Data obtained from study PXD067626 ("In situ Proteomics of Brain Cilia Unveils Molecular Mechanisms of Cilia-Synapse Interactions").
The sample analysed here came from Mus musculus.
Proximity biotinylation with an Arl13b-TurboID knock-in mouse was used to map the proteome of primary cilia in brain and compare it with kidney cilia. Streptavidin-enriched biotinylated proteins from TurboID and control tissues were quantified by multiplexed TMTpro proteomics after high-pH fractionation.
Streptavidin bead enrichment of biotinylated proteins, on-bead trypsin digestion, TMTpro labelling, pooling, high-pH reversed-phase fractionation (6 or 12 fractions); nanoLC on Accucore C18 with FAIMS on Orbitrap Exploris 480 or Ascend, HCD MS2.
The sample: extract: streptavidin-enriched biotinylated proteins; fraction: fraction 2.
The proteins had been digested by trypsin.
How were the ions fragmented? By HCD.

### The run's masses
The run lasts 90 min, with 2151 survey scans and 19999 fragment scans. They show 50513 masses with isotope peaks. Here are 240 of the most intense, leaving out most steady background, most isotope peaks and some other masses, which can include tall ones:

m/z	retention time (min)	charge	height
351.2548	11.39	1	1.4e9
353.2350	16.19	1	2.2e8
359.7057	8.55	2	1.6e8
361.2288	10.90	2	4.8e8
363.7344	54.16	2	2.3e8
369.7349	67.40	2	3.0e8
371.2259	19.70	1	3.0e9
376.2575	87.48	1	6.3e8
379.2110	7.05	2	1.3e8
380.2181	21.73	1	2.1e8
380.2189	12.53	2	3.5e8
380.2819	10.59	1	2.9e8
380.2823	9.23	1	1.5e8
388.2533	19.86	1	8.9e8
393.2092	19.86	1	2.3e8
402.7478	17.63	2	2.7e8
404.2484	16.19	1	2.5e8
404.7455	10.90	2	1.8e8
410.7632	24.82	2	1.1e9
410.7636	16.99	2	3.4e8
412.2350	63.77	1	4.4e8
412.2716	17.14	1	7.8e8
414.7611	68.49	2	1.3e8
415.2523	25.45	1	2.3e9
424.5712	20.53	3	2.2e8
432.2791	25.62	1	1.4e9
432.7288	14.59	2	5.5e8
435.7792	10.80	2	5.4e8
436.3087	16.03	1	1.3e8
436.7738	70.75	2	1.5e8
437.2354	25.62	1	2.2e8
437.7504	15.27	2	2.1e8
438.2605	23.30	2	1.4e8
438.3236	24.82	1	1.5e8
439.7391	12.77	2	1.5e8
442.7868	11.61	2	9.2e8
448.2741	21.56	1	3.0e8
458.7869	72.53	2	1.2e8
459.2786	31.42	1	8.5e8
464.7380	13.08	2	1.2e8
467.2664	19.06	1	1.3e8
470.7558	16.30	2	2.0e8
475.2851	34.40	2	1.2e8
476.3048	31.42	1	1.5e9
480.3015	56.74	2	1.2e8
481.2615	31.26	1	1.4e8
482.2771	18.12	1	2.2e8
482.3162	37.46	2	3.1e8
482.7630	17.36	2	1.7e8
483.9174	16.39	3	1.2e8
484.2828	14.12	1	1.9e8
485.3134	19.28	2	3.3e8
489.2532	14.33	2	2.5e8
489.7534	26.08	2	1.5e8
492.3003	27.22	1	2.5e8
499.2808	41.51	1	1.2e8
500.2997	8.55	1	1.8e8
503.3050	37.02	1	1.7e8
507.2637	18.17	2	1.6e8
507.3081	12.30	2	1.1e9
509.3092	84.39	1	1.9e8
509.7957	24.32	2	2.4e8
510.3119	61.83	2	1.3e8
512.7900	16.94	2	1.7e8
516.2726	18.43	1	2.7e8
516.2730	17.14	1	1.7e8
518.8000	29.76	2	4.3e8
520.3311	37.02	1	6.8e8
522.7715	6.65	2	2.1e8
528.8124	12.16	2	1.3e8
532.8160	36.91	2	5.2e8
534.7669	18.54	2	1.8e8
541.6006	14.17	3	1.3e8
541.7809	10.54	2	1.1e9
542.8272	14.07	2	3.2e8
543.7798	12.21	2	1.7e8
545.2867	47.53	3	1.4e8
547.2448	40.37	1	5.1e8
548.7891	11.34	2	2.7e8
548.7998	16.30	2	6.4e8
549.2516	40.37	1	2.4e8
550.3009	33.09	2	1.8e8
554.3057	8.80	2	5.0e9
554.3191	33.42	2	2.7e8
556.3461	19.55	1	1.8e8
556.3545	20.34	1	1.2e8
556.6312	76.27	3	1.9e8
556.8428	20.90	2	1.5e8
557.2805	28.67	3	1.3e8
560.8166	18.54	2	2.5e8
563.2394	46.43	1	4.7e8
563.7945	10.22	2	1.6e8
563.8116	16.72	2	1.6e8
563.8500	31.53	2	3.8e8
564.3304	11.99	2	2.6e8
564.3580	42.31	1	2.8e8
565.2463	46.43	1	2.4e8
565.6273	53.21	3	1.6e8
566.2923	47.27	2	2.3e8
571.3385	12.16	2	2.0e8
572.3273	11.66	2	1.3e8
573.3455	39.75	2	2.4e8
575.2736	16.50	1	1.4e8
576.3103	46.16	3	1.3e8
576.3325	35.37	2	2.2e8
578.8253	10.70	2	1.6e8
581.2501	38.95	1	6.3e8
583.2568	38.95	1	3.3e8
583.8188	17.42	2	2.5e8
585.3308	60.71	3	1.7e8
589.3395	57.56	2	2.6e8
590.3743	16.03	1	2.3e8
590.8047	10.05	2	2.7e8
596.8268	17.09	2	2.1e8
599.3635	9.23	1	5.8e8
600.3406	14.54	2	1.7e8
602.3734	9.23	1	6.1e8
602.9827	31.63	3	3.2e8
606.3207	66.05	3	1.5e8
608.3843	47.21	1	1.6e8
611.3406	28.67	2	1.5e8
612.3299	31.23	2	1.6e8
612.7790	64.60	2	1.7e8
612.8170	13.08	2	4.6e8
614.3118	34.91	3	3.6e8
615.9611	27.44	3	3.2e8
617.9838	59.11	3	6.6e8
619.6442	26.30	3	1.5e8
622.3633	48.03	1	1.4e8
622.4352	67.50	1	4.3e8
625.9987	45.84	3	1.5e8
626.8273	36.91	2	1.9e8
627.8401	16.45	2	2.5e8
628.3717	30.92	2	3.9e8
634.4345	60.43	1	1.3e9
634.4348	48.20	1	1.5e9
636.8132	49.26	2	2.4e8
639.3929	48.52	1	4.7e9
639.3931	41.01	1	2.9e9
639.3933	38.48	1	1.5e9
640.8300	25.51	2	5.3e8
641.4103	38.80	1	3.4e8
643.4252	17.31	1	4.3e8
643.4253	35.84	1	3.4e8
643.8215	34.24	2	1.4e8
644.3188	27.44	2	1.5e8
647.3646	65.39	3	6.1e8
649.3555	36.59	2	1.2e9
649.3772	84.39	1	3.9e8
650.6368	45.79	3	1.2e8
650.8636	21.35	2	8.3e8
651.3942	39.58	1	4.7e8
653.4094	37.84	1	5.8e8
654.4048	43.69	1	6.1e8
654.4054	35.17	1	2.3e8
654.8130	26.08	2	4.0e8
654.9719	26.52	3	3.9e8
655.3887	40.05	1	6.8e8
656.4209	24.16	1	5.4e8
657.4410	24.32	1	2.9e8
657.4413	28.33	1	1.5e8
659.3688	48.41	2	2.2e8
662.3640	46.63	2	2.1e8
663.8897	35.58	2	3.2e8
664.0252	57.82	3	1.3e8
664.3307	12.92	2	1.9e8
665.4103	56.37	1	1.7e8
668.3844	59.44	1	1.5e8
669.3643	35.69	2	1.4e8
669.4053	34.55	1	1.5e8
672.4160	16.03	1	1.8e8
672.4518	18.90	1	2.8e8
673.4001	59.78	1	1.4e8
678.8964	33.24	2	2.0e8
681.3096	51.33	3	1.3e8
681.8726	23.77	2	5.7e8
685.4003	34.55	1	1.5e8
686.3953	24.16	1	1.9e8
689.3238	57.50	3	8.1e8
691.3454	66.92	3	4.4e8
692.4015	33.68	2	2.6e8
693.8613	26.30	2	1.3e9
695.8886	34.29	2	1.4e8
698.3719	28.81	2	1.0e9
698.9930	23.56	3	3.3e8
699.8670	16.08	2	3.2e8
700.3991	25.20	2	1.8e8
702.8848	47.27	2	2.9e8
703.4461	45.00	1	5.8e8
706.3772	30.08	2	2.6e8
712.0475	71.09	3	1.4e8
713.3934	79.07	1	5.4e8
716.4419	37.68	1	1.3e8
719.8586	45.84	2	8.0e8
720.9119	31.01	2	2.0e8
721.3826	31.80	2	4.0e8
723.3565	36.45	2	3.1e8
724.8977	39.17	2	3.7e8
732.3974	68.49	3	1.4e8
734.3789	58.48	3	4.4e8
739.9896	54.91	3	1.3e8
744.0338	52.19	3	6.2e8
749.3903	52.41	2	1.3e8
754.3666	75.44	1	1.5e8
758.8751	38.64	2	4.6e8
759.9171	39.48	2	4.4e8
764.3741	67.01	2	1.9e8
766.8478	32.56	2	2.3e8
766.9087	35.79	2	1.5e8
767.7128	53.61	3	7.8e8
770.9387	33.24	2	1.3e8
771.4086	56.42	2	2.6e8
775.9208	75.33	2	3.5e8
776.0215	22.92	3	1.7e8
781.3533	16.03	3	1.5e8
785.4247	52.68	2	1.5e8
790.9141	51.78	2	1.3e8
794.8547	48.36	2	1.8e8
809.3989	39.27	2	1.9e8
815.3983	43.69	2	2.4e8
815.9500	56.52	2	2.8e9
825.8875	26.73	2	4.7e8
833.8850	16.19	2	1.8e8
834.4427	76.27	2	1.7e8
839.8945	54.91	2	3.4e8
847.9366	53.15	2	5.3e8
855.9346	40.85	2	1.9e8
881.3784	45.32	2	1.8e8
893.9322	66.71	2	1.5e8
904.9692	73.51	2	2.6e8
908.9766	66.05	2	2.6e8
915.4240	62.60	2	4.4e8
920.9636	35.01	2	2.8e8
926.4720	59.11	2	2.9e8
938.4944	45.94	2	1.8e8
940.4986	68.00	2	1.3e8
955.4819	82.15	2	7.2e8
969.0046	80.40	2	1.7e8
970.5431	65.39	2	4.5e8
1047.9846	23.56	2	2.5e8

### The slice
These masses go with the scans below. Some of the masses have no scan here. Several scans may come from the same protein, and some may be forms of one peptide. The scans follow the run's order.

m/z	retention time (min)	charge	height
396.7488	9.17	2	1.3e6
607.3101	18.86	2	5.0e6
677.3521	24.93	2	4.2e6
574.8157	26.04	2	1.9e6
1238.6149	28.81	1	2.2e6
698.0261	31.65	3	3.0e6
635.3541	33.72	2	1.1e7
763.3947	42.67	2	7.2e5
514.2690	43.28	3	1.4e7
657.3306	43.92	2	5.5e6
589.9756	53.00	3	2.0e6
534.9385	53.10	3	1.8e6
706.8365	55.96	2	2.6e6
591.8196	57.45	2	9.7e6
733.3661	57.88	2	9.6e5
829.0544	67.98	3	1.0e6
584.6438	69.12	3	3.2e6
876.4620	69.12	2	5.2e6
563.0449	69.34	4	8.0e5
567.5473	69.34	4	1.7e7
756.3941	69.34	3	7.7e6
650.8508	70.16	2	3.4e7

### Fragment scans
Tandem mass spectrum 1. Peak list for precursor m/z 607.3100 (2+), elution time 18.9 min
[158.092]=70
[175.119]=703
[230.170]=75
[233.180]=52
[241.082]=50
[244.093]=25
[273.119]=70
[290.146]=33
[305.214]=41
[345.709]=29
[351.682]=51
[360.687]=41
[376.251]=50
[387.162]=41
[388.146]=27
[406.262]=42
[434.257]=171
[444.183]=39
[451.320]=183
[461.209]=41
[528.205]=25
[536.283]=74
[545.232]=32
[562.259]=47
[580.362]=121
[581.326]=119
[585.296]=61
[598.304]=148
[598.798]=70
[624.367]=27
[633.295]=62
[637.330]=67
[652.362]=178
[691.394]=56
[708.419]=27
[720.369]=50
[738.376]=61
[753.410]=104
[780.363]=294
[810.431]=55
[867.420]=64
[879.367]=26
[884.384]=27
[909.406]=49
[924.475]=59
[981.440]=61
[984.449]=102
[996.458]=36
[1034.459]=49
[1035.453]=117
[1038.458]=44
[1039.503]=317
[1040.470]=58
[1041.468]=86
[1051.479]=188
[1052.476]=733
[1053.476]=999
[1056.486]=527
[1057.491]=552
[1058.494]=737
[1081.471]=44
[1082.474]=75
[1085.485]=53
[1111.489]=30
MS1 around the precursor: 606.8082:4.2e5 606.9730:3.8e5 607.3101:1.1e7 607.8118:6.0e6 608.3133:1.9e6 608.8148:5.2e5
Assignments: y1 +R (175.119), y2 +D (290.146), y4 +GN (461.209), y5 +T (562.259), y6 +A (633.295), y7 +F (780.363), b1 +[TMTpro]-E (434.257), b2 +F (581.326), b3 +A (652.362), b4 +T (753.410), b5 +G (810.431), b6 +N (924.475), b7 +D (1039.503), y1-NH3 (158.092), y2-NH3 (273.119), y3-NH3 (387.162), y4-NH3 (444.183), y5-NH3 (545.232), a1 (406.262), a3 (624.367), p-H2O^2 (598.304), p-NH3^2 (598.798), internal-TGND (388.146), whole tag (305.214)
Best candidate: [TMTpro]-EFATGNDR
Estimated probability: 0.99
Source protein: 14-3-3 protein epsilon (Ywhae, P62259)

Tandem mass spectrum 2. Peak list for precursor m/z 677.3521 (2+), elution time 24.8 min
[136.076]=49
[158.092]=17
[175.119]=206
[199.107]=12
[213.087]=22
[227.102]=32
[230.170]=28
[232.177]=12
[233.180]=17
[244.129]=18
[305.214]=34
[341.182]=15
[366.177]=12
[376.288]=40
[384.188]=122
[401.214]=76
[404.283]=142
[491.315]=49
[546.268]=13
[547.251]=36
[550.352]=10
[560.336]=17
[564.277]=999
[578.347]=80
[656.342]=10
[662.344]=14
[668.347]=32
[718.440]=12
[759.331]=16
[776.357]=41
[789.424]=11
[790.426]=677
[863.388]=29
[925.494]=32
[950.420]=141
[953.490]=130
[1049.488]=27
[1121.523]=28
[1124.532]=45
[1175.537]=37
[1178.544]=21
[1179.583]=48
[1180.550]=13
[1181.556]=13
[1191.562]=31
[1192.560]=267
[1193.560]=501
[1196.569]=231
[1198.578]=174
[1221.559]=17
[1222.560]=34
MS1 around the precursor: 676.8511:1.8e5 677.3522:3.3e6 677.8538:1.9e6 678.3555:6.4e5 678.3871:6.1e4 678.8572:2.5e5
Assignments: y1 +R (175.119), y3 +PE (401.214), y4 +Y (564.277), y6 +PD (776.357), y7 +S (863.388), y8 +S (950.420), b1 +[TMTpro]-V (404.283), b2 +S (491.315), b3 +S (578.347), b5 +PD (790.426), b6 +Y (953.490), b8 +PE (1179.583), y1-NH3 (158.092), y3-NH3 (384.188), y4-H2O (546.268), y4-NH3 (547.251), y6-NH3 (759.331), b3-H2O (560.336), a1 (376.288), a3 (550.352), a6 (925.494), p-H2O^2 (668.347), internal-PE-CO (199.107), internal-PD (213.087), internal-PE (227.102), imm Y (136.076), whole tag (305.214)
Best candidate: [TMTpro]-VSSPDYPER
Estimated probability: 0.99
Source protein: 6-phosphofructo-2-kinase/fructose-2,6-bisphosphatase 2 (Pfkfb2, P70265)

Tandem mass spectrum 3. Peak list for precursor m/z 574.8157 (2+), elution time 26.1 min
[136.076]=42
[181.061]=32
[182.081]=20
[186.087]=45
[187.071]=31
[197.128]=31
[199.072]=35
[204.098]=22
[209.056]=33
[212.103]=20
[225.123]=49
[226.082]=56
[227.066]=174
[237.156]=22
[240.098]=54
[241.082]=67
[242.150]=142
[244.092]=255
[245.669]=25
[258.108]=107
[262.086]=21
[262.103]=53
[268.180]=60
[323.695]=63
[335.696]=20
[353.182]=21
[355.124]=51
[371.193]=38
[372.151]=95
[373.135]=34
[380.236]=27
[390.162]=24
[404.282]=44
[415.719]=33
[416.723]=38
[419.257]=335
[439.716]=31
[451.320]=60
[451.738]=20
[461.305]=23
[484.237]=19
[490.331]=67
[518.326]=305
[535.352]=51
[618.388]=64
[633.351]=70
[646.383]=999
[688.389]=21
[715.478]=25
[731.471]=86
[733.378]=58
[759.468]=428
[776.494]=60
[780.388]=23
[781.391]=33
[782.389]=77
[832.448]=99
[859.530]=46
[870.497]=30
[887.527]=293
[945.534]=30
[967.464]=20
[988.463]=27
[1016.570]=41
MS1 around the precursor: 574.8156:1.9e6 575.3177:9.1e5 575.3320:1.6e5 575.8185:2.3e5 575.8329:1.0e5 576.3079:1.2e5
Assignments: y2 +EN (262.103), y3 +Q (390.162), b1 +[TMTpro]-N (419.257), b2 +V (518.326), b3 +Q (646.383), b4 +L (759.468), b5 +Q (887.527), b6 +E (1016.570), y2-H2O (244.092), y3-H2O (372.151), y3-NH3 (373.135), b5-NH3 (870.497), a2 (490.331), a3 (618.388), a4 (731.471), a5 (859.530), internal-QE-H2O (240.098), internal-QL (242.150), internal-QE (258.108), internal-LQE-H2O (353.182), internal-LQE (371.193)
Best candidate: [TMTpro]-NVQLQEN
Estimated probability: 0.99
Source protein: Serine/threonine-protein phosphatase PP1-gamma catalytic subunit (Ppp1cc, P63087)

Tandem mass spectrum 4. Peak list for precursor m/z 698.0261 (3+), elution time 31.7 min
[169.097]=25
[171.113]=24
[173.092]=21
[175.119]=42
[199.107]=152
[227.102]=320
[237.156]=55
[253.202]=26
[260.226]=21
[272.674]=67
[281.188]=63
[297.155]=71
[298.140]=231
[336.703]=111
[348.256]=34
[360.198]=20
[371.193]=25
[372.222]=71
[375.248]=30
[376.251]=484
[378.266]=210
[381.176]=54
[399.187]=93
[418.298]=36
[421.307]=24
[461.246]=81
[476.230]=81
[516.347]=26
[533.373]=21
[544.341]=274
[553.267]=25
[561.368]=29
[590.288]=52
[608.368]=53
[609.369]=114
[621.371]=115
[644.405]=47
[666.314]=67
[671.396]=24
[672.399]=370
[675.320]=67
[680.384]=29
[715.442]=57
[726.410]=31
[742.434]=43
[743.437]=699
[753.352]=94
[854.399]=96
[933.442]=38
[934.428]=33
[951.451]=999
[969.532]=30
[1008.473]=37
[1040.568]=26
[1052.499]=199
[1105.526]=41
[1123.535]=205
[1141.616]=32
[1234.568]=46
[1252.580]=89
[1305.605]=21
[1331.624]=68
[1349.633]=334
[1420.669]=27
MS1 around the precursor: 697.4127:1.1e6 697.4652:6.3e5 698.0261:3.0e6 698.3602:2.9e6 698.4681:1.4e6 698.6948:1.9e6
Assignments: y1 +R (175.119), y3 +GQ (360.198), y4 +T (461.246), y5 +E (590.288), y6 +Y (753.352), y7 +T (854.399), y8 +P (951.451), y8^2 (476.230), y9 +T (1052.499), y10 +A (1123.535), y11 +E (1252.580), y12 +P (1349.633), y12^2 (675.320), y13 +A (1420.669), b1 +[TMTpro]-A (376.251), b3 +PA (544.341), b4 +Q (672.399), b5 +A (743.437), b7 +PE (969.532), b8 +A (1040.568), b9 +T (1141.616), y8-H2O (933.442), y8-NH3 (934.428), y10-H2O (1105.526), y10-H2O^2 (553.267), y11-H2O (1234.568), y12-H2O (1331.624), y12-H2O^2 (666.314), b5-NH3 (726.410), a1 (348.256), a3 (516.347), a4 (644.405), a5 (715.442), internal-PA (169.097), internal-TP-CO (171.113), internal-AT (173.092), internal-TP (199.107), internal-PE (227.102), internal-PAQ (297.155), internal-APE (298.140), internal-ATPT (371.193), internal-PEAT (399.187)
Best candidate: [TMTpro]-APAQAPEATPTYETGQR
Estimated probability: 0.99
Source protein: Tuberin (Tsc2, Q61037)

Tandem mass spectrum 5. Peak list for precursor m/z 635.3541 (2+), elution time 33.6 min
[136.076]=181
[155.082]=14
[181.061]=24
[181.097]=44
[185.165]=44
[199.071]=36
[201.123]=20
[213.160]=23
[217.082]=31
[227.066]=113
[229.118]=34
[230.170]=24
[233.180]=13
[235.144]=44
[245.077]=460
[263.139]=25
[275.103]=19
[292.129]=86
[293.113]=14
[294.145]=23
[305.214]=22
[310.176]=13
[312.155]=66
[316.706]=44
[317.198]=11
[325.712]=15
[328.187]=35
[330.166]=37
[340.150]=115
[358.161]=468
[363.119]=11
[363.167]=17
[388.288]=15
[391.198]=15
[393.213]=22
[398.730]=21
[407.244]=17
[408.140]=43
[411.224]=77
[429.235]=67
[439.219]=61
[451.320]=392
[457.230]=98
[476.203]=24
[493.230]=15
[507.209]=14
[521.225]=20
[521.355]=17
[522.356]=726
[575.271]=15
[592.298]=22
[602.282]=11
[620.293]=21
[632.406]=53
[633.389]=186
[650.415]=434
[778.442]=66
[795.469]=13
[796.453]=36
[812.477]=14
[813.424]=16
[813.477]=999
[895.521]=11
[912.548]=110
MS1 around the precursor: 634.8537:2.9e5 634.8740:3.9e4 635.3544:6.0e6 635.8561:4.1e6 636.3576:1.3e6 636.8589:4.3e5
Assignments: y1 +K[TMTpro] (451.320), y2 +A (522.356), y3 +Q (650.415), y4 +Y (813.477), y4^2 (407.244), y5 +V (912.548), b2 +ED (245.077), b3 +L (358.161), b4 +V (457.230), b5 +Y (620.293), y3-H2O (632.406), y3-NH3 (633.389), y4-H2O (795.469), y4-NH3 (796.453), y4-NH3^2 (398.730), y5-NH3 (895.521), b2-H2O (227.066), b3-H2O (340.150), b4-H2O (439.219), b5-H2O (602.282), a2 (217.082), a3 (330.166), a4 (429.235), a5 (592.298), internal-LV-CO (185.165), internal-DL-CO (201.123), internal-LV (213.160), internal-DL (229.118), internal-VY-CO (235.144), internal-VY (263.139), internal-YQ (292.129), internal-DLV (328.187), internal-YQA (363.167), internal-VYQ (391.198), imm Y (136.076), whole tag (305.214)
Best candidate: EDLVYQAK[TMTpro]
Estimated probability: 0.99
Source protein: 14-3-3 protein epsilon (Ywhae, P62259)

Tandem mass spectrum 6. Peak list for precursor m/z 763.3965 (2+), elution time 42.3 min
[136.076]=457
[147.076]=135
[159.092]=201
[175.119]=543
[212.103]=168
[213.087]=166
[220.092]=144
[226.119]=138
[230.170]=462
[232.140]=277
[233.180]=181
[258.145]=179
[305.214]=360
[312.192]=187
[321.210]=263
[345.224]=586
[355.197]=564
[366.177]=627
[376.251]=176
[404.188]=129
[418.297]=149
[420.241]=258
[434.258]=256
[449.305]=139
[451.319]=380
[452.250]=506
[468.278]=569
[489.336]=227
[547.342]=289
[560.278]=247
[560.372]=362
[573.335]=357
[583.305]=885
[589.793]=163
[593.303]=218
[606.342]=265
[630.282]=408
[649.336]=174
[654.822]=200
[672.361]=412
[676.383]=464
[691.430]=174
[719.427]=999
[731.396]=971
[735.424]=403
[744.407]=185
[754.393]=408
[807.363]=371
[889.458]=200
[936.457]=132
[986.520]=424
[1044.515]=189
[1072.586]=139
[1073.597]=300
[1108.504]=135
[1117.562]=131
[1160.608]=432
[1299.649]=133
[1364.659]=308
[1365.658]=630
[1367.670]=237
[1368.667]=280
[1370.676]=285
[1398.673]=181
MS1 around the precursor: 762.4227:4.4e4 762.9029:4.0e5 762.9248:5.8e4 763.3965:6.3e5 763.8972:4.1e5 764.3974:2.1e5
Assignments: nothing assigned
Best candidate: no peptide assigned

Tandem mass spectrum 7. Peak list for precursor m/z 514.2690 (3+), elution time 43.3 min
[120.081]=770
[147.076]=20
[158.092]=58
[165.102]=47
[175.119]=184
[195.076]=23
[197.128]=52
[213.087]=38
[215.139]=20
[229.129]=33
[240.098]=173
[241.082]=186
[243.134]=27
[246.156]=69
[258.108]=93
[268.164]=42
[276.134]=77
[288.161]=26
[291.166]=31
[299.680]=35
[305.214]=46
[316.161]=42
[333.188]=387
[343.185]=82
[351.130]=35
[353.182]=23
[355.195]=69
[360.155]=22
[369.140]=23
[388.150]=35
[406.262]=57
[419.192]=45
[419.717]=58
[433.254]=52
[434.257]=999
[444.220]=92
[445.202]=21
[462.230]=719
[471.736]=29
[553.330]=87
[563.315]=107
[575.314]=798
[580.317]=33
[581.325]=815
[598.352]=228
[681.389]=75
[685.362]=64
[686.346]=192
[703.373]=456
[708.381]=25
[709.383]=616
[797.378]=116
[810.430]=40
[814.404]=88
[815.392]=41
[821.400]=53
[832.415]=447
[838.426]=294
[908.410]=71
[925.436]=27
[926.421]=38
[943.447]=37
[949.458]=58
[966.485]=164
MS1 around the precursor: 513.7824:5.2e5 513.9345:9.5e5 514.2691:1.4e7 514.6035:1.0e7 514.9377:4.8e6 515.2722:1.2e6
Assignments: y1 +R (175.119), y2 +A (246.156), y3 +S (333.188), y4 +E (462.230), y5 +L (575.314), y5^2 (288.161), y6 +Q (703.373), y7 +E (832.415), b1 +[TMTpro]-E (434.257), b2 +F (581.325), b3 +Q (709.383), b4 +E (838.426), b5 +Q (966.485), y1-NH3 (158.092), y2-NH3 (229.129), y3-NH3 (316.161), y4-H2O (444.220), y4-NH3 (445.202), y6-H2O (685.362), y6-NH3 (686.346), y6-H2O^2 (343.185), y7-H2O (814.404), y7-NH3 (815.392), y8-NH3 (943.447), y8-H2O^2 (471.736), b2-H2O (563.315), b4-NH3 (821.400), b5-NH3 (949.458), a1 (406.262), a2 (553.330), a3 (681.389), a4 (810.430), internal-LE-CO (215.139), internal-QE-H2O (240.098), internal-LE (243.134), internal-QE (258.108), internal-FQ (276.134), imm F (120.081), whole tag (305.214)
Best candidate: [TMTpro]-EFQEQLESAR
Estimated probability: 0.99
Source protein: Methylcrotonoyl-CoA carboxylase subunit alpha, mitochondrial (Mccc1, Q99MR8)

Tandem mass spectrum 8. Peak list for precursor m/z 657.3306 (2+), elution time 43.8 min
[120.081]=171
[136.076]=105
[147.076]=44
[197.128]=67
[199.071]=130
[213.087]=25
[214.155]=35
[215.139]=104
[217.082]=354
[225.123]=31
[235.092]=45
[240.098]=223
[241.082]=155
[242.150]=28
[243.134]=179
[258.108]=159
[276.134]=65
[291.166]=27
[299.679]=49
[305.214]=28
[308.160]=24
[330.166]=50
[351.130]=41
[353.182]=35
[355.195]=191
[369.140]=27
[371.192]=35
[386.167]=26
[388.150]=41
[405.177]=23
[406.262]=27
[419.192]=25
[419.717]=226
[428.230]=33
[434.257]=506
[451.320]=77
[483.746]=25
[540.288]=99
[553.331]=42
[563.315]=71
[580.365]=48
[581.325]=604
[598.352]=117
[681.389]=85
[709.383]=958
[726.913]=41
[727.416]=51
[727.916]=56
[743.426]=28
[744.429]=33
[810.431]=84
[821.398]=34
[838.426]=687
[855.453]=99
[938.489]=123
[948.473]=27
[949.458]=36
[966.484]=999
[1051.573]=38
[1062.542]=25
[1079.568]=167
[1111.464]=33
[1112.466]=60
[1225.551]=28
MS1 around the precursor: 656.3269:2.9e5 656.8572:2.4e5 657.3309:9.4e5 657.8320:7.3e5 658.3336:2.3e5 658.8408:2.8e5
Against scan 7, the neutral mass is about 227.14 Da lighter. Recurring here: scan 7's b1, b2, b3, b4 and b5. Moved by the same mass: that scan's y4 to 235.092 (y2 here).
Assignments: y2 +ES (235.092), b1 +[TMTpro]-E (434.257), b2 +F (581.325), b3 +Q (709.383), b4 +E (838.426), b5 +Q (966.484), b6 +L (1079.568), y2-H2O (217.082), y3-H2O (330.166), b2-H2O (563.315), b4-NH3 (821.398), b5-H2O (948.473), b5-NH3 (949.458), b6-NH3 (1062.542), a1 (406.262), a2 (553.331), a3 (681.389), a4 (810.431), a5 (938.489), a6 (1051.573), internal-QL-CO (214.155), internal-LE-CO (215.139), internal-LE-H2O (225.123), internal-QE-H2O (240.098), internal-QL (242.150), internal-LE (243.134), internal-QE (258.108), internal-FQ (276.134), internal-EQL-H2O (353.182), internal-EQL (371.192), internal-QEQ (386.167), internal-FQE (405.177), imm F (120.081), whole tag (305.214)
Best candidate: [TMTpro]-EFQEQLES
Estimated probability: 0.99
Source protein: Methylcrotonoyl-CoA carboxylase subunit alpha, mitochondrial (Mccc1, Q99MR8)

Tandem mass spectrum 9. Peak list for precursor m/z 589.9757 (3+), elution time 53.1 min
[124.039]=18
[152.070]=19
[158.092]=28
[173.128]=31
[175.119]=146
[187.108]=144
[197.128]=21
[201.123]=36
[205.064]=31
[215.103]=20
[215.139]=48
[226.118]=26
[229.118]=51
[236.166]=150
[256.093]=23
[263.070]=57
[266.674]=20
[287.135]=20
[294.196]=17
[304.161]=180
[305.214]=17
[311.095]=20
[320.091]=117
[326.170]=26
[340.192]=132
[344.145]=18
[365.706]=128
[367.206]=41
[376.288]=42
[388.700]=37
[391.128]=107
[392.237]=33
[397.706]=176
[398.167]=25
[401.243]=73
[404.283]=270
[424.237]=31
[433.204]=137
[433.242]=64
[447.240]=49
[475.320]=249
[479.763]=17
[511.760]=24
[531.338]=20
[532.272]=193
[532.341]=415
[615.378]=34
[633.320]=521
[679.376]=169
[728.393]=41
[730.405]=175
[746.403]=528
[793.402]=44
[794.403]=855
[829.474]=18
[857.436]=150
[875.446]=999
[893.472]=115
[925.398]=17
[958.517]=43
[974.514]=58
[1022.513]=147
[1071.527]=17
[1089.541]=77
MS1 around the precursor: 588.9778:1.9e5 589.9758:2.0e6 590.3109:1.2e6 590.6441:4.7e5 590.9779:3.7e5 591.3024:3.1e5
Assignments: y1 +R (175.119), y2 +E (304.161), y3 +E (433.204), y4 +V (532.272), y5 +T (633.320), y6 +L (746.403), y7 +E (875.446), y8 +V (974.514), y9 +D (1089.541), b1 +[TMTpro]-V (404.283), b2 +A (475.320), b3 +G (532.341), b4 +M[Oxidation] (679.376), b5 +D (794.403), b6 +V (893.472), b7 +E (1022.513), y1-NH3 (158.092), y2-NH3 (287.135), y6-H2O (728.393), y7-H2O (857.436), y9-H2O (1071.527), b4-CH4SO (615.378), b5-CH4SO (730.405), b6-CH4SO (829.474), b7-CH4SO (958.517), a1 (376.288), internal-TV-CO (173.128), internal-DV-CO (187.108), internal-LT-H2O (197.128), internal-TV (201.123), internal-GM[Oxidation] (205.064), internal-DV (215.103), internal-LT (215.139), internal-VE (229.118), internal-M[Oxidation]D (263.070), internal-GM[Oxidation]D (320.091), internal-DVE (344.145), internal-AGM[Oxidation]D (391.128), whole tag (305.214)
Best candidate: [TMTpro]-VAGM[Oxidation]DVELTVEER
Estimated probability: 0.99
Source protein: 14-3-3 protein epsilon (Ywhae, P62259)

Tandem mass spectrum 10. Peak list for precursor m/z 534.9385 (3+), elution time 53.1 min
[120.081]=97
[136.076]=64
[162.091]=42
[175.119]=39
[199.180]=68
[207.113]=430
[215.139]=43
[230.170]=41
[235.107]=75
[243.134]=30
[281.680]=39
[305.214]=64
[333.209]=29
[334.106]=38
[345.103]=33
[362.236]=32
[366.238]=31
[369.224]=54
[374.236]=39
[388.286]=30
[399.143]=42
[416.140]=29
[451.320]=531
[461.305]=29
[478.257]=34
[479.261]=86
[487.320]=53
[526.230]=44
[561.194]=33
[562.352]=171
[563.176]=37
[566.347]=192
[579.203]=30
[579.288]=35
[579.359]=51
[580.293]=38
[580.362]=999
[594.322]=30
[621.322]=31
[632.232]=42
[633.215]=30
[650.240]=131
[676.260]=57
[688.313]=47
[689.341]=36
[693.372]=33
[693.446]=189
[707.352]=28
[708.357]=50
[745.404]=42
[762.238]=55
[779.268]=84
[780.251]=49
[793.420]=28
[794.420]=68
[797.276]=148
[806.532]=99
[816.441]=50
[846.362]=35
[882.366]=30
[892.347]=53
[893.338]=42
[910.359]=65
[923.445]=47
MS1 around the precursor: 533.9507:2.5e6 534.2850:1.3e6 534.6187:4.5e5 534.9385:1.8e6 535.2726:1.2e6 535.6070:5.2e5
Assignments: y1 +K[TMTpro] (451.320), y2 +E (580.362), y3 +I (693.446), y4 +L (806.532), b2 +SF (235.107), b5 +NDD (579.203), b6 +A (650.240), b7 +M[Oxidation] (797.276), b8 +L (910.359), y2-H2O (562.352), y2-H2O^2 (281.680), b5-H2O (561.194), b6-H2O (632.232), b6-NH3 (633.215), b7-H2O (779.268), b7-NH3 (780.251), b8-CH4SO (846.362), b8-H2O (892.347), b8-NH3 (893.338), a2 (207.113), a8 (882.366), internal-IE-CO (215.139), internal-IE (243.134), internal-DAM[Oxidation] (334.106), internal-NDD (345.103), internal-NDDA (416.140), imm F (120.081), whole tag (305.214)
Best candidate: SFNDDAM[Oxidation]LIEK[TMTpro]
Estimated probability: 0.99
Source protein: Methylcrotonoyl-CoA carboxylase subunit alpha, mitochondrial (Mccc1, Q99MR8)

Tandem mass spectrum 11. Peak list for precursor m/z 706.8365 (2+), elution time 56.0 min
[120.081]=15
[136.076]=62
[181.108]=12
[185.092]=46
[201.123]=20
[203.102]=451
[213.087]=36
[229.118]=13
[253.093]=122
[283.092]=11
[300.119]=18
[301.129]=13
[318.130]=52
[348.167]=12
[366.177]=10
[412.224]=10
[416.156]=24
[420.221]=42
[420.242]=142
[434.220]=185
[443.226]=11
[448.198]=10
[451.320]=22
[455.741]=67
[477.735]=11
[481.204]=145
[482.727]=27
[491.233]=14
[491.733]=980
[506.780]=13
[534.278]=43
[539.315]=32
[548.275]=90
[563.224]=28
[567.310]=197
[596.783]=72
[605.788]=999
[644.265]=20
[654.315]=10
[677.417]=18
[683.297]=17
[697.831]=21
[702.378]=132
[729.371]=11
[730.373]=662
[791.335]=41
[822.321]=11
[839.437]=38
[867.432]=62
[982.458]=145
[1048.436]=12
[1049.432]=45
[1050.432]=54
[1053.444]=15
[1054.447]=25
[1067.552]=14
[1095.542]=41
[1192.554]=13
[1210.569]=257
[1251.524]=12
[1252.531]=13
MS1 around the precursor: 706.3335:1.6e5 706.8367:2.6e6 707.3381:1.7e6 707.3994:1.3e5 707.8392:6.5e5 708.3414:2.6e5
Assignments: y2 +PS (203.102), y3 +D (318.130), y6 +HDL (683.297), b1 +[TMTpro]-D (420.242), b2 +F (567.310), b3 +Y (730.373), b4 +H (867.432), b4^2 (434.220), b5 +D (982.458), b5^2 (491.733), b6 +L (1095.542), b6^2 (548.275), b7 +D (1210.569), b7^2 (605.788), b8^2 +P (654.315), y2-H2O (185.092), y3-H2O (300.119), b5-H2O^2 (482.727), b7-H2O (1192.554), b7-H2O^2 (596.783), a2 (539.315), a3 (702.378), a4 (839.437), a6 (1067.552), p-H2O^2 (697.831), internal-DL-CO (201.123), internal-DP (213.087), internal-DL (229.118), internal-HD (253.093), internal-YH (301.129), internal-HDL (366.177), internal-YHD (416.156), internal-FYH (448.198), internal-HDLD (481.204), internal-FYHD (563.224), imm F (120.081), imm Y (136.076)
Best candidate: [TMTpro]-DFYHDLDPS
Estimated probability: 0.99
Source protein: Heat shock 70 kDa protein 12A (Hspa12a, Q8K0U4)

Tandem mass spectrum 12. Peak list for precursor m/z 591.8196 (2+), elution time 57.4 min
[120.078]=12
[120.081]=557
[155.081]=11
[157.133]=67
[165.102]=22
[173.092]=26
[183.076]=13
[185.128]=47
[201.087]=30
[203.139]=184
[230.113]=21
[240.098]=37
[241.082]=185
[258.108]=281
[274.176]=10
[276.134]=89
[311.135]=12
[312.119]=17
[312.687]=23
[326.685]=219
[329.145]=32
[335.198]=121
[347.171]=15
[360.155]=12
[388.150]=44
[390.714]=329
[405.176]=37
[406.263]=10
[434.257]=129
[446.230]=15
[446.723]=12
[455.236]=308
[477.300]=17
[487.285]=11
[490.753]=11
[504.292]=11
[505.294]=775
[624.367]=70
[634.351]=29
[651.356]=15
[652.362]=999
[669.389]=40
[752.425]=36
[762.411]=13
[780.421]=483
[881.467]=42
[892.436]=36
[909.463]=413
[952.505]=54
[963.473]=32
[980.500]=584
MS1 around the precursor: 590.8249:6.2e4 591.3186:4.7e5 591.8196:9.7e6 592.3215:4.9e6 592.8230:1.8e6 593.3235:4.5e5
Assignments: y2 +LA (203.139), y3 +A (274.176), b1 +[TMTpro]-E (434.257), b2 +A (505.294), b3 +F (652.362), b4 +Q (780.421), b5 +E (909.463), b6 +A (980.500), y2-H2O (185.128), b2-H2O (487.285), b3-H2O (634.351), b4-H2O (762.411), b5-NH3 (892.436), b6-NH3 (963.473), a1 (406.263), a2 (477.300), a3 (624.367), a4 (752.425), a5 (881.467), a6 (952.505), internal-EA-CO (173.092), internal-EA-H2O (183.076), internal-EA (201.087), internal-QE-CO (230.113), internal-QE-H2O (240.098), internal-QE (258.108), internal-FQ (276.134), internal-QEA-H2O (311.135), internal-QEA (329.145), internal-AFQ (347.171), internal-FQE (405.176), imm F (120.081)
Best candidate: [TMTpro]-EAFQEALA
Estimated probability: 0.99
Source protein: Thioredoxin (Txn, P10639)

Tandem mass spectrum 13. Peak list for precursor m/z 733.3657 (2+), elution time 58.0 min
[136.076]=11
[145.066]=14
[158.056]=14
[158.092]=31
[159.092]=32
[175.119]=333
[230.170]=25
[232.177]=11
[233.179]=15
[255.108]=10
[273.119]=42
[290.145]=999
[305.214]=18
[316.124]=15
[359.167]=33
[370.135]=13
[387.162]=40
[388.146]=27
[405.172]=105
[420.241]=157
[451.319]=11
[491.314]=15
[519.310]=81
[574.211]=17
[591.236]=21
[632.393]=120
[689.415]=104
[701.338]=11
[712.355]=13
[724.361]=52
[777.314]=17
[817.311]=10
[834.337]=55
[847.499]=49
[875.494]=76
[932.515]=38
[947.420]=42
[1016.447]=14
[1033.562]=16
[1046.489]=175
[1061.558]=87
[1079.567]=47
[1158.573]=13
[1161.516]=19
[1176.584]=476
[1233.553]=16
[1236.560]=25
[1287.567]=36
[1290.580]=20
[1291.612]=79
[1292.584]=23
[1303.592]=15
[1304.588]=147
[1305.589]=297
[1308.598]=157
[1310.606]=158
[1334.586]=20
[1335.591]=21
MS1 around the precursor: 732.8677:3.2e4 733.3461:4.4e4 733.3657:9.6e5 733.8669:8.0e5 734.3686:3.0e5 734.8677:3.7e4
Assignments: y1 +R (175.119), y2 +D (290.145), y3 +N[Deamidated] (405.172), y5 +GE (591.236), y6 +W (777.314), y7 +G (834.337), y8 +L (947.420), y9 +V (1046.489), b1 +[TMTpro]-D (420.241), b2 +V (519.310), b3 +L (632.393), b4 +G (689.415), b5 +W (875.494), b6 +G (932.515), b7 +E (1061.558), b8 +N[Deamidated] (1176.584), b9 +D (1291.612), y1-NH3 (158.092), y2-NH3 (273.119), y3-H2O (387.162), y3-NH3 (388.146), y5-NH3 (574.211), y7-NH3 (817.311), b8-H2O (1158.573), a2 (491.314), a5 (847.499), a7 (1033.562), p-H2O^2 (724.361), imm W (159.092), whole tag (305.214)
Best candidate: [TMTpro]-DVLGWGEN[Deamidated]DR
Estimated probability: 0.99
Source protein: Serine/threonine-protein phosphatase PP1-gamma catalytic subunit (Ppp1cc, P63087)

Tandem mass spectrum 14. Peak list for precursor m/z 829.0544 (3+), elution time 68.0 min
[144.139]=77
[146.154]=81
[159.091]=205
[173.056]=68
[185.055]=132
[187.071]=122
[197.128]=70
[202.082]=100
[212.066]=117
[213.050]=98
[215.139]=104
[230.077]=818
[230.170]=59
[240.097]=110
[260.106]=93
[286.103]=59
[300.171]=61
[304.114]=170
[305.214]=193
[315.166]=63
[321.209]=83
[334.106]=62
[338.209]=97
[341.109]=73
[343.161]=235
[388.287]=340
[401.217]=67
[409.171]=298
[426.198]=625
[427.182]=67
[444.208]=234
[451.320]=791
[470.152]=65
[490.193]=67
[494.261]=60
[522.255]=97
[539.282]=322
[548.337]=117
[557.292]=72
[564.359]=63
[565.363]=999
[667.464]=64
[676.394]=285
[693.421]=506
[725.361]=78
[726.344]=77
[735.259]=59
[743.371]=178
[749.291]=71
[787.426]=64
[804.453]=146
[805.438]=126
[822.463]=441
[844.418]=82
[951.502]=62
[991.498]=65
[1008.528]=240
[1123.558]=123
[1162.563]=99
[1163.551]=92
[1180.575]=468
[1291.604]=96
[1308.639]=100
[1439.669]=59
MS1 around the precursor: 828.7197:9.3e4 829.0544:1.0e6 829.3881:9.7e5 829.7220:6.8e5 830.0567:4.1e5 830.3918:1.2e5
Assignments: y1 +K[TMTpro] (451.320), y2 +N (565.363), y3 +Q (693.421), y4 +E (822.463), y5 +E (951.502), y6 +G (1008.528), y7 +D (1123.558), y8 +G (1180.575), y9 +Q (1308.639), y10 +M (1439.669), b2 +DN (230.077), b3 +L (343.161), b4 +T (444.208), b5 +L (557.292), b6 +W (743.371), b7 +T (844.418), y2-NH3 (548.337), y3-NH3 (676.394), y4-H2O (804.453), y4-NH3 (805.438), y6-NH3 (991.498), y8-H2O (1162.563), y8-NH3 (1163.551), y9-NH3 (1291.604), b2-H2O (212.066), b2-NH3 (213.050), b4-H2O (426.198), b4-NH3 (427.182), b5-H2O (539.282), b6-H2O (725.361), b6-NH3 (726.344), a2 (202.082), a3 (315.166), internal-GD (173.056), internal-GE (187.071), internal-LT-H2O (197.128), internal-LT (215.139), internal-MQ (260.106), internal-TSD-H2O (286.103), internal-LW (300.171), internal-TSD (304.114), internal-SDM (334.106), internal-TLW (401.217), internal-WTSD (490.193), imm W (159.091), whole tag (305.214)
Best candidate: DNLTLWTSDMQGDGEEQNK[TMTpro]
Estimated probability: 0.99
Source protein: 14-3-3 protein epsilon (Ywhae, P62259)

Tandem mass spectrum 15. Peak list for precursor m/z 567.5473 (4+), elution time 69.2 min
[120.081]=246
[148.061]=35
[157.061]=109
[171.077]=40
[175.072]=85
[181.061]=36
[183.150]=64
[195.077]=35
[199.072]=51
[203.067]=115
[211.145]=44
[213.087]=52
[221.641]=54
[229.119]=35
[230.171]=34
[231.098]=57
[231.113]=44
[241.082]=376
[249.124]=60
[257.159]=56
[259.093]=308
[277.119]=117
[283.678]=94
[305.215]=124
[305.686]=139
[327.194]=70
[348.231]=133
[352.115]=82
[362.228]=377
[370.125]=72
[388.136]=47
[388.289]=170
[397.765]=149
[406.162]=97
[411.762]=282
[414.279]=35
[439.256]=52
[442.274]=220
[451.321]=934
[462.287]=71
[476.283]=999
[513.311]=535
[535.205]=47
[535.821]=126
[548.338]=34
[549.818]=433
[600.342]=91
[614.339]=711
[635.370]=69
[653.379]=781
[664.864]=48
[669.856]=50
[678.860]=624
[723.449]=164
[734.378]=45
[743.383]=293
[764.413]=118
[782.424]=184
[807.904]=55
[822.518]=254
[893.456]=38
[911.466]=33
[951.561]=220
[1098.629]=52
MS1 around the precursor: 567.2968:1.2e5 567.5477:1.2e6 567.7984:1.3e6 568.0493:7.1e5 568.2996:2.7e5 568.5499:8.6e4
Assignments: y1 +K[TMTpro] (451.321), y2^2 +D (283.678), y3 +S (653.379), y3^2 (327.194), y4 +E (782.424), y5 +E (911.466), b1 +[TMTpro]-H (442.274), b1^2 (221.641), b2 +A (513.311), b2^2 (257.159), b3^2 +P (305.686), b4 +L (723.449), b4^2 (362.228), b5 +V (822.518), b5^2 (411.762), b6 +E (951.561), b6^2 (476.283), b7 +F (1098.629), b7^2 (549.818), b8^2 +E (614.339), b9^2 +E (678.860), b10^2 +E (743.383), b11^2 +E (807.904), y2-H2O (548.338), y3-H2O (635.370), y4-H2O (764.413), y5-H2O (893.456), b9-H2O^2 (669.856), b10-H2O^2 (734.378), a1 (414.279), internal-SD-CO (175.072), internal-PL-CO (183.150), internal-SD (203.067), internal-PL (211.145), internal-VE (229.119), internal-EE-CO (231.098), internal-EE-H2O (241.082), internal-EF-CO (249.124), internal-EE (259.093), internal-EF (277.119), internal-EEE-H2O (370.125), internal-EEE (388.136), internal-EFE (406.162), internal-PLVE (439.256), internal-EFEE (535.205), imm F (120.081), whole tag (305.215)
Best candidate: [TMTpro]-HAPLVEFEEEESDK[TMTpro]
Estimated probability: 0.99
Source protein: Methylcrotonoyl-CoA carboxylase subunit alpha, mitochondrial (Mccc1, Q99MR8)

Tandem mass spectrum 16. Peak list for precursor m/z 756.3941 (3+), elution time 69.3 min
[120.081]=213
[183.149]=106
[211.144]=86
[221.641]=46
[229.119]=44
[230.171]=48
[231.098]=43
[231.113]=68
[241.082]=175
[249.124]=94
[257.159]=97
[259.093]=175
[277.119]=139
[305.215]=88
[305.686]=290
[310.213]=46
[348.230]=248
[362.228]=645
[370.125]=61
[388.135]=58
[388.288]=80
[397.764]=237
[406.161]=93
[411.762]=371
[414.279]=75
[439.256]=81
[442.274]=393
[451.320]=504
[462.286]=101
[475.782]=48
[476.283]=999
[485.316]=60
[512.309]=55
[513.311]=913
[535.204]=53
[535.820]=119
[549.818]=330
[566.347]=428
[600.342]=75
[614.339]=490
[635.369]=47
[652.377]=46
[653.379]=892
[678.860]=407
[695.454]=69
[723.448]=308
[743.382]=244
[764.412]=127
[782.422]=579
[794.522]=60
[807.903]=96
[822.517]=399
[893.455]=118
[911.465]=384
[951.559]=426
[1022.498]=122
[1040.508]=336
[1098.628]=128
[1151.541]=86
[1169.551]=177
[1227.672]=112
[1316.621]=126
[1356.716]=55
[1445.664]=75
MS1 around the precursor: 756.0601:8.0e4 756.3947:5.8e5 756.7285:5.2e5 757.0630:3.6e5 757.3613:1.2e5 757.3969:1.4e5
The same neutral mass as scan 15, at another charge and at about the same time. The peaks in common include scan 15's b8^2, b9^2, b10^2, b11^2, y1, y3, y4 and y5.
Assignments: y1 +K[TMTpro] (451.320), y2 +D (566.347), y3 +S (653.379), y4 +E (782.422), y5 +E (911.465), y6 +E (1040.508), y7 +E (1169.551), y8 +F (1316.621), y9 +E (1445.664), b1 +[TMTpro]-H (442.274), b1^2 (221.641), b2 +A (513.311), b2^2 (257.159), b3^2 +P (305.686), b4 +L (723.448), b4^2 (362.228), b5 +V (822.517), b5^2 (411.762), b6 +E (951.559), b6^2 (476.283), b7 +F (1098.628), b7^2 (549.818), b8 +E (1227.672), b8^2 (614.339), b9 +E (1356.716), b9^2 (678.860), b10^2 +E (743.382), b11^2 +E (807.903), y3-H2O (635.369), y4-H2O (764.412), y5-H2O (893.455), y6-H2O (1022.498), y7-H2O (1151.541), a1 (414.279), a2 (485.316), a4 (695.454), a5 (794.522), internal-PL-CO (183.149), internal-PL (211.144), internal-VE (229.119), internal-EE-CO (231.098), internal-EE-H2O (241.082), internal-EF-CO (249.124), internal-EE (259.093), internal-EF (277.119), internal-PLV (310.213), internal-EEE-H2O (370.125), internal-EEE (388.135), internal-EFE (406.161), internal-PLVE (439.256), internal-EFEE (535.204), imm F (120.081), whole tag (305.215)
Best candidate: [TMTpro]-HAPLVEFEEEESDK[TMTpro]
Estimated probability: 0.99
Source protein: Methylcrotonoyl-CoA carboxylase subunit alpha, mitochondrial (Mccc1, Q99MR8)

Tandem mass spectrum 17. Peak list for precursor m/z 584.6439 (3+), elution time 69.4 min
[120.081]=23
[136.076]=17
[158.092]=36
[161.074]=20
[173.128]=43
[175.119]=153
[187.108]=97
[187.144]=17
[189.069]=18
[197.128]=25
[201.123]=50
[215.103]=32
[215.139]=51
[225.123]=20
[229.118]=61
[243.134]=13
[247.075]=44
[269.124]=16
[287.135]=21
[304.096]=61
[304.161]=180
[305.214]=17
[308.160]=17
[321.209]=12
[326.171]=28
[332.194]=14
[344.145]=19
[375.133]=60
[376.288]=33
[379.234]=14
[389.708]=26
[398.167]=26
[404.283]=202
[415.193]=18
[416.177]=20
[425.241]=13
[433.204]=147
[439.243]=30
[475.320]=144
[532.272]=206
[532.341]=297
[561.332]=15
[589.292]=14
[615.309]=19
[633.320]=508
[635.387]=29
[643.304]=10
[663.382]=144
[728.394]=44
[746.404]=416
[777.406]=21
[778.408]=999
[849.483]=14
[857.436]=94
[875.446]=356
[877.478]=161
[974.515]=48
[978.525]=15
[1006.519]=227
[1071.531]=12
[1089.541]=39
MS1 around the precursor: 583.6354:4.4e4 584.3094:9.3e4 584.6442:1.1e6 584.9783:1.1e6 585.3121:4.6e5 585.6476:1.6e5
Against scan 9, the neutral mass is about 16.00 Da lighter. Shared peaks include scan 9's y2, y3, y4, y5, y6, y7, y8 and y9. Moved by the same mass: that scan's b4 to 663.382, b5 to 778.408, b6 to 877.478, b7 to 1006.519.
Assignments: y1 +R (175.119), y2 +E (304.161), y3 +E (433.204), y4 +V (532.272), y5 +T (633.320), y6 +L (746.404), y7 +E (875.446), y8 +V (974.515), y9 +D (1089.541), b1 +[TMTpro]-V (404.283), b2 +A (475.320), b3 +G (532.341), b4 +M (663.382), b5 +D (778.408), b6 +V (877.478), b7 +E (1006.519), y1-NH3 (158.092), y2-NH3 (287.135), y3-H2O (415.193), y3-NH3 (416.177), y5-H2O (615.309), y5-H2O^2 (308.160), y6-H2O (728.394), y7-H2O (857.436), y9-H2O (1071.531), a1 (376.288), a4 (635.387), a6 (849.483), a7 (978.525), internal-GM-CO (161.074), internal-TV-CO (173.128), internal-DV-CO (187.108), internal-LT-CO (187.144), internal-GM (189.069), internal-LT-H2O (197.128), internal-TV (201.123), internal-DV (215.103), internal-LT (215.139), internal-EL-H2O (225.123), internal-VE (229.118), internal-EL (243.134), internal-MD (247.075), internal-GMD (304.096), internal-DVE (344.145), internal-AGMD (375.133), whole tag (305.214)
Best candidate: [TMTpro]-VAGMDVELTVEER
Estimated probability: 0.99
Source protein: 14-3-3 protein epsilon (Ywhae, P62259)

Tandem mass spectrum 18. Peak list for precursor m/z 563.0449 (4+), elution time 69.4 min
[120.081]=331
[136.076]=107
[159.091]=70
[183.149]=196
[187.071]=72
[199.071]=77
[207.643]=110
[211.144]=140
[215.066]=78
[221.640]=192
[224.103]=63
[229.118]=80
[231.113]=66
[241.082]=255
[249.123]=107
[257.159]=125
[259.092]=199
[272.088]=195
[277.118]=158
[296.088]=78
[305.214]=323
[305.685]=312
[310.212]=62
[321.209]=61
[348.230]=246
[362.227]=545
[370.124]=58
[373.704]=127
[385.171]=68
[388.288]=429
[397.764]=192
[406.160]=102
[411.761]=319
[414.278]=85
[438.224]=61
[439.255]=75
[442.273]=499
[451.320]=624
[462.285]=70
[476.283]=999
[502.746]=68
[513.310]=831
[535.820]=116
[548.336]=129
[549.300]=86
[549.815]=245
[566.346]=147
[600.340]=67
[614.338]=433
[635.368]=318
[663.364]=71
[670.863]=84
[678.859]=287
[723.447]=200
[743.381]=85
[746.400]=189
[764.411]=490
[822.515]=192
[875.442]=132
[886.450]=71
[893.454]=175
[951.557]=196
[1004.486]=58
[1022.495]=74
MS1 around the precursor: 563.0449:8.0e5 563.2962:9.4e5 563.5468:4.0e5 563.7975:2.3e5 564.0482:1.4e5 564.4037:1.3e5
Relative to scan 15, this peptide measures about 18.01 Da lighter. The peaks in common include that scan's b5^2, b6, b6^2, b7^2, b8^2, b9^2, b10^2 and y1. Shifted by that mass: scan 15's y3 to 635.368, y4 to 764.411, y5 to 893.454.
Assignments: y1 +K[TMTpro] (451.320), y2 +D (566.346), y3 +S[Dehydrated] (635.368), y4 +E (764.411), y5 +E (893.454), y6 +E (1022.495), b1 +[TMTpro]-H (442.273), b1^2 (221.640), b2 +A (513.310), b2^2 (257.159), b3^2 +P (305.685), b4 +L (723.447), b4^2 (362.227), b5 +V (822.515), b5^2 (411.761), b6 +E (951.557), b6^2 (476.283), b7^2 +F (549.815), b8^2 +E (614.338), b9^2 +E (678.859), b10^2 +E (743.381), y2-H2O (548.336), y4-H2O (746.400), y4-H2O^2 (373.704), y5-H2O (875.442), y5-H2O^2 (438.224), y6-H2O (1004.486), y6-H2O^2 (502.746), a1 (414.278), internal-PL-CO (183.149), internal-ES[Dehydrated] (199.071), internal-PL (211.144), internal-VE (229.118), internal-EE-H2O (241.082), internal-EF-CO (249.123), internal-EE (259.092), internal-EF (277.118), internal-PLV (310.212), internal-EFE (406.160), internal-PLVE (439.255), imm F (120.081), whole tag (305.214)
Best candidate: [TMTpro]-HAPLVEFEEEES[Dehydrated]DK[TMTpro]
Estimated probability: 0.65
Competing matches: [TMTpro]-HAPLVEFEEEESD[Dehydrated]K[TMTpro] 0.25
These differ only in where the modification sits.
Source protein: Methylcrotonoyl-CoA carboxylase subunit alpha, mitochondrial (Mccc1, Q99MR8)

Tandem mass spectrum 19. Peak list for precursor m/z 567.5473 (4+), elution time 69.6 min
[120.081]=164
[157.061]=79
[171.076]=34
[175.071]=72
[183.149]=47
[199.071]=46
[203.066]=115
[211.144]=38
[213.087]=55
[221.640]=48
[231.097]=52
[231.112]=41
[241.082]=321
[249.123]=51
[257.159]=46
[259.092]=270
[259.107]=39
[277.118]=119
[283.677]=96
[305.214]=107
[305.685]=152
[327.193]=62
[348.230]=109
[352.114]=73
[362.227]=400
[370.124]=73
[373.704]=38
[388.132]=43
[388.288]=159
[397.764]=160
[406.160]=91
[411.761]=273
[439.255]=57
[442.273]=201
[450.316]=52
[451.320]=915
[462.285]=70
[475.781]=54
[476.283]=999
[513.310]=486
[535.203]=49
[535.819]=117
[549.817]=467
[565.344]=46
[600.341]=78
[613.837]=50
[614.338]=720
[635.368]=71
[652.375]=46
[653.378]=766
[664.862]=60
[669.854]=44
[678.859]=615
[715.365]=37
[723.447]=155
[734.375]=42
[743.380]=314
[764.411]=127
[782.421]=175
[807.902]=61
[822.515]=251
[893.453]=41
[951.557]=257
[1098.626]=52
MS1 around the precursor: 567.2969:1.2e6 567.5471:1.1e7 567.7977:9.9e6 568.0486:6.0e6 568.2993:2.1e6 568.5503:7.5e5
The same precursor as scan 15 and at about the same time. The peaks in common include scan 15's b9^2, b10^2, b11^2, y1, y2^2, y3, y3^2 and y4.
Assignments: y1 +K[TMTpro] (451.320), y2^2 +D (283.677), y3 +S (653.378), y3^2 (327.193), y4 +E (782.421), b1 +[TMTpro]-H (442.273), b1^2 (221.640), b2 +A (513.310), b2^2 (257.159), b3^2 +P (305.685), b4 +L (723.447), b4^2 (362.227), b5 +V (822.515), b5^2 (411.761), b6 +E (951.557), b6^2 (476.283), b7 +F (1098.626), b7^2 (549.817), b8^2 +E (614.338), b9^2 +E (678.859), b10^2 +E (743.380), b11^2 +E (807.902), y3-H2O (635.368), y4-H2O (764.411), y5-H2O (893.453), b9-H2O^2 (669.854), b10-H2O^2 (734.375), internal-SD-CO (175.071), internal-PL-CO (183.149), internal-SD (203.066), internal-PL (211.144), internal-EE-CO (231.097), internal-EE-H2O (241.082), internal-EF-CO (249.123), internal-EE (259.092), internal-EF-H2O (259.107), internal-EF (277.118), internal-EEE-H2O (370.124), internal-EEE (388.132), internal-EFE (406.160), internal-PLVE (439.255), internal-EFEE (535.203), internal-PLVEFE (715.365), imm F (120.081), whole tag (305.214)
Best candidate: [TMTpro]-HAPLVEFEEEESDK[TMTpro]
Estimated probability: 0.99
Source protein: Methylcrotonoyl-CoA carboxylase subunit alpha, mitochondrial (Mccc1, Q99MR8)

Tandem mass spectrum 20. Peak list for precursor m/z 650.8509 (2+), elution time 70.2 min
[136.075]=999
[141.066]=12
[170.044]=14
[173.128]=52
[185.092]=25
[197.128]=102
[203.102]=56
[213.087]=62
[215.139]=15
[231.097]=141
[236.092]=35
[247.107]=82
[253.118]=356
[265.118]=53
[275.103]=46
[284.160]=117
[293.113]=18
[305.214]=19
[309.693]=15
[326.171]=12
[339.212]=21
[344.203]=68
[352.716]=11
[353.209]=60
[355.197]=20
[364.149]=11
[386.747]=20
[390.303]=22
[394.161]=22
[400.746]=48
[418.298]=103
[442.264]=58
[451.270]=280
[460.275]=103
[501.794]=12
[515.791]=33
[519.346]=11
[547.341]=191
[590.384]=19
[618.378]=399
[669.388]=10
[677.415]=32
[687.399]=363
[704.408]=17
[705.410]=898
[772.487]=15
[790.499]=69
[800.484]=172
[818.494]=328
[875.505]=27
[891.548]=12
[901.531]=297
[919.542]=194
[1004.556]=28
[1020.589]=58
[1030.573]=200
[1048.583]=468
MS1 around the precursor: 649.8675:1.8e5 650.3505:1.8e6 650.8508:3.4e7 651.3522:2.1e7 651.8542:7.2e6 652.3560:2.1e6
Assignments: y2 +YA (253.118), b1 +[TMTpro]-L (418.298), b2 +E (547.341), b3 +A (618.378), b4 +S (705.410), b5 +I (818.494), b6 +T (919.542), b7 +E (1048.583), y3-H2O (364.149), b4-H2O (687.399), b5-H2O (800.484), b6-H2O (901.531), b7-H2O (1030.573), a1 (390.303), a2 (519.346), a3 (590.384), a4 (677.415), a5 (790.499), a6 (891.548), a7 (1020.589), internal-IT-H2O (197.128), internal-TE-CO (203.102), internal-TE-H2O (213.087), internal-IT (215.139), internal-TE (231.097), internal-EY-CO (265.118), internal-EY-H2O (275.103), internal-EY (293.113), internal-TEY (394.161), imm Y (136.075), whole tag (305.214)
Best candidate: [TMTpro]-LEASITEYA
Estimated probability: 0.99
Source protein: Thioredoxin (Txn, P10639)

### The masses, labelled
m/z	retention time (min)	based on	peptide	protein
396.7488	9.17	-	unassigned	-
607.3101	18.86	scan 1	[TMTpro]-EFATGNDR	Ywhae
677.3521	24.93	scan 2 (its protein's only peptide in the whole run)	[TMTpro]-VSSPDYPER	Pfkfb2 (rests on one peptide)
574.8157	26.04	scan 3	[TMTpro]-NVQLQEN	Ppp1cc
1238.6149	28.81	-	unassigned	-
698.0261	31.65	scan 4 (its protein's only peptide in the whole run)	[TMTpro]-APAQAPEATPTYETGQR	Tsc2 (rests on one peptide)
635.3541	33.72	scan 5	EDLVYQAK[TMTpro]	Ywhae
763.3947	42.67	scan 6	unassigned	-
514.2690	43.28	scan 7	[TMTpro]-EFQEQLESAR	Mccc1
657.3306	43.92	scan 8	[TMTpro]-EFQEQLES	Mccc1
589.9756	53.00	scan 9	[TMTpro]-VAGM[Oxidation]DVELTVEER	Ywhae
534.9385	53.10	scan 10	SFNDDAM[Oxidation]LIEK[TMTpro]	Mccc1
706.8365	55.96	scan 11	[TMTpro]-DFYHDLDPS	Hspa12a
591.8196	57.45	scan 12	[TMTpro]-EAFQEALA	Txn
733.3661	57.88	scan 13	[TMTpro]-DVLGWGEN[Deamidated]DR	Ppp1cc
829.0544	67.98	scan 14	DNLTLWTSDMQGDGEEQNK[TMTpro]	Ywhae
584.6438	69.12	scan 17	[TMTpro]-VAGMDVELTVEER	Ywhae
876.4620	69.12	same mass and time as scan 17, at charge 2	[TMTpro]-VAGMDVELTVEER	Ywhae
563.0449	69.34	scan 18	[TMTpro]-HAPLVEFEEEES[Dehydrated]DK[TMTpro] (site uncertain)	Mccc1
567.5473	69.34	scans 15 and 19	[TMTpro]-HAPLVEFEEEESDK[TMTpro]	Mccc1
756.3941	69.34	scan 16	[TMTpro]-HAPLVEFEEEESDK[TMTpro]	Mccc1
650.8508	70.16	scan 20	[TMTpro]-LEASITEYA	Txn

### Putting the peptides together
- Scans 1, 5, 9, 14 and 17: 4 peptides of 14-3-3 protein epsilon (Ywhae, P62259). These scans cover residues 5-12, 30-42, 134-141 and 226-244 of its 255 residues.
- Scans 3 and 13: 2 peptides of Serine/threonine-protein phosphatase PP1-gamma catalytic subunit (Ppp1cc, P63087). These scans cover residues 27-33 and 212-221 of its 323 residues.
- Scans 7, 8, 10, 15, 16, 18 and 19: 4 peptides of Methylcrotonoyl-CoA carboxylase subunit alpha, mitochondrial (Mccc1, Q99MR8). These scans cover residues 219-228, 234-244 and 704-717 of its 717 residues.
- Scans 12 and 20: 2 peptides of Thioredoxin (Txn, P10639). These scans cover residues 9-16 and 97-105 of its 105 residues.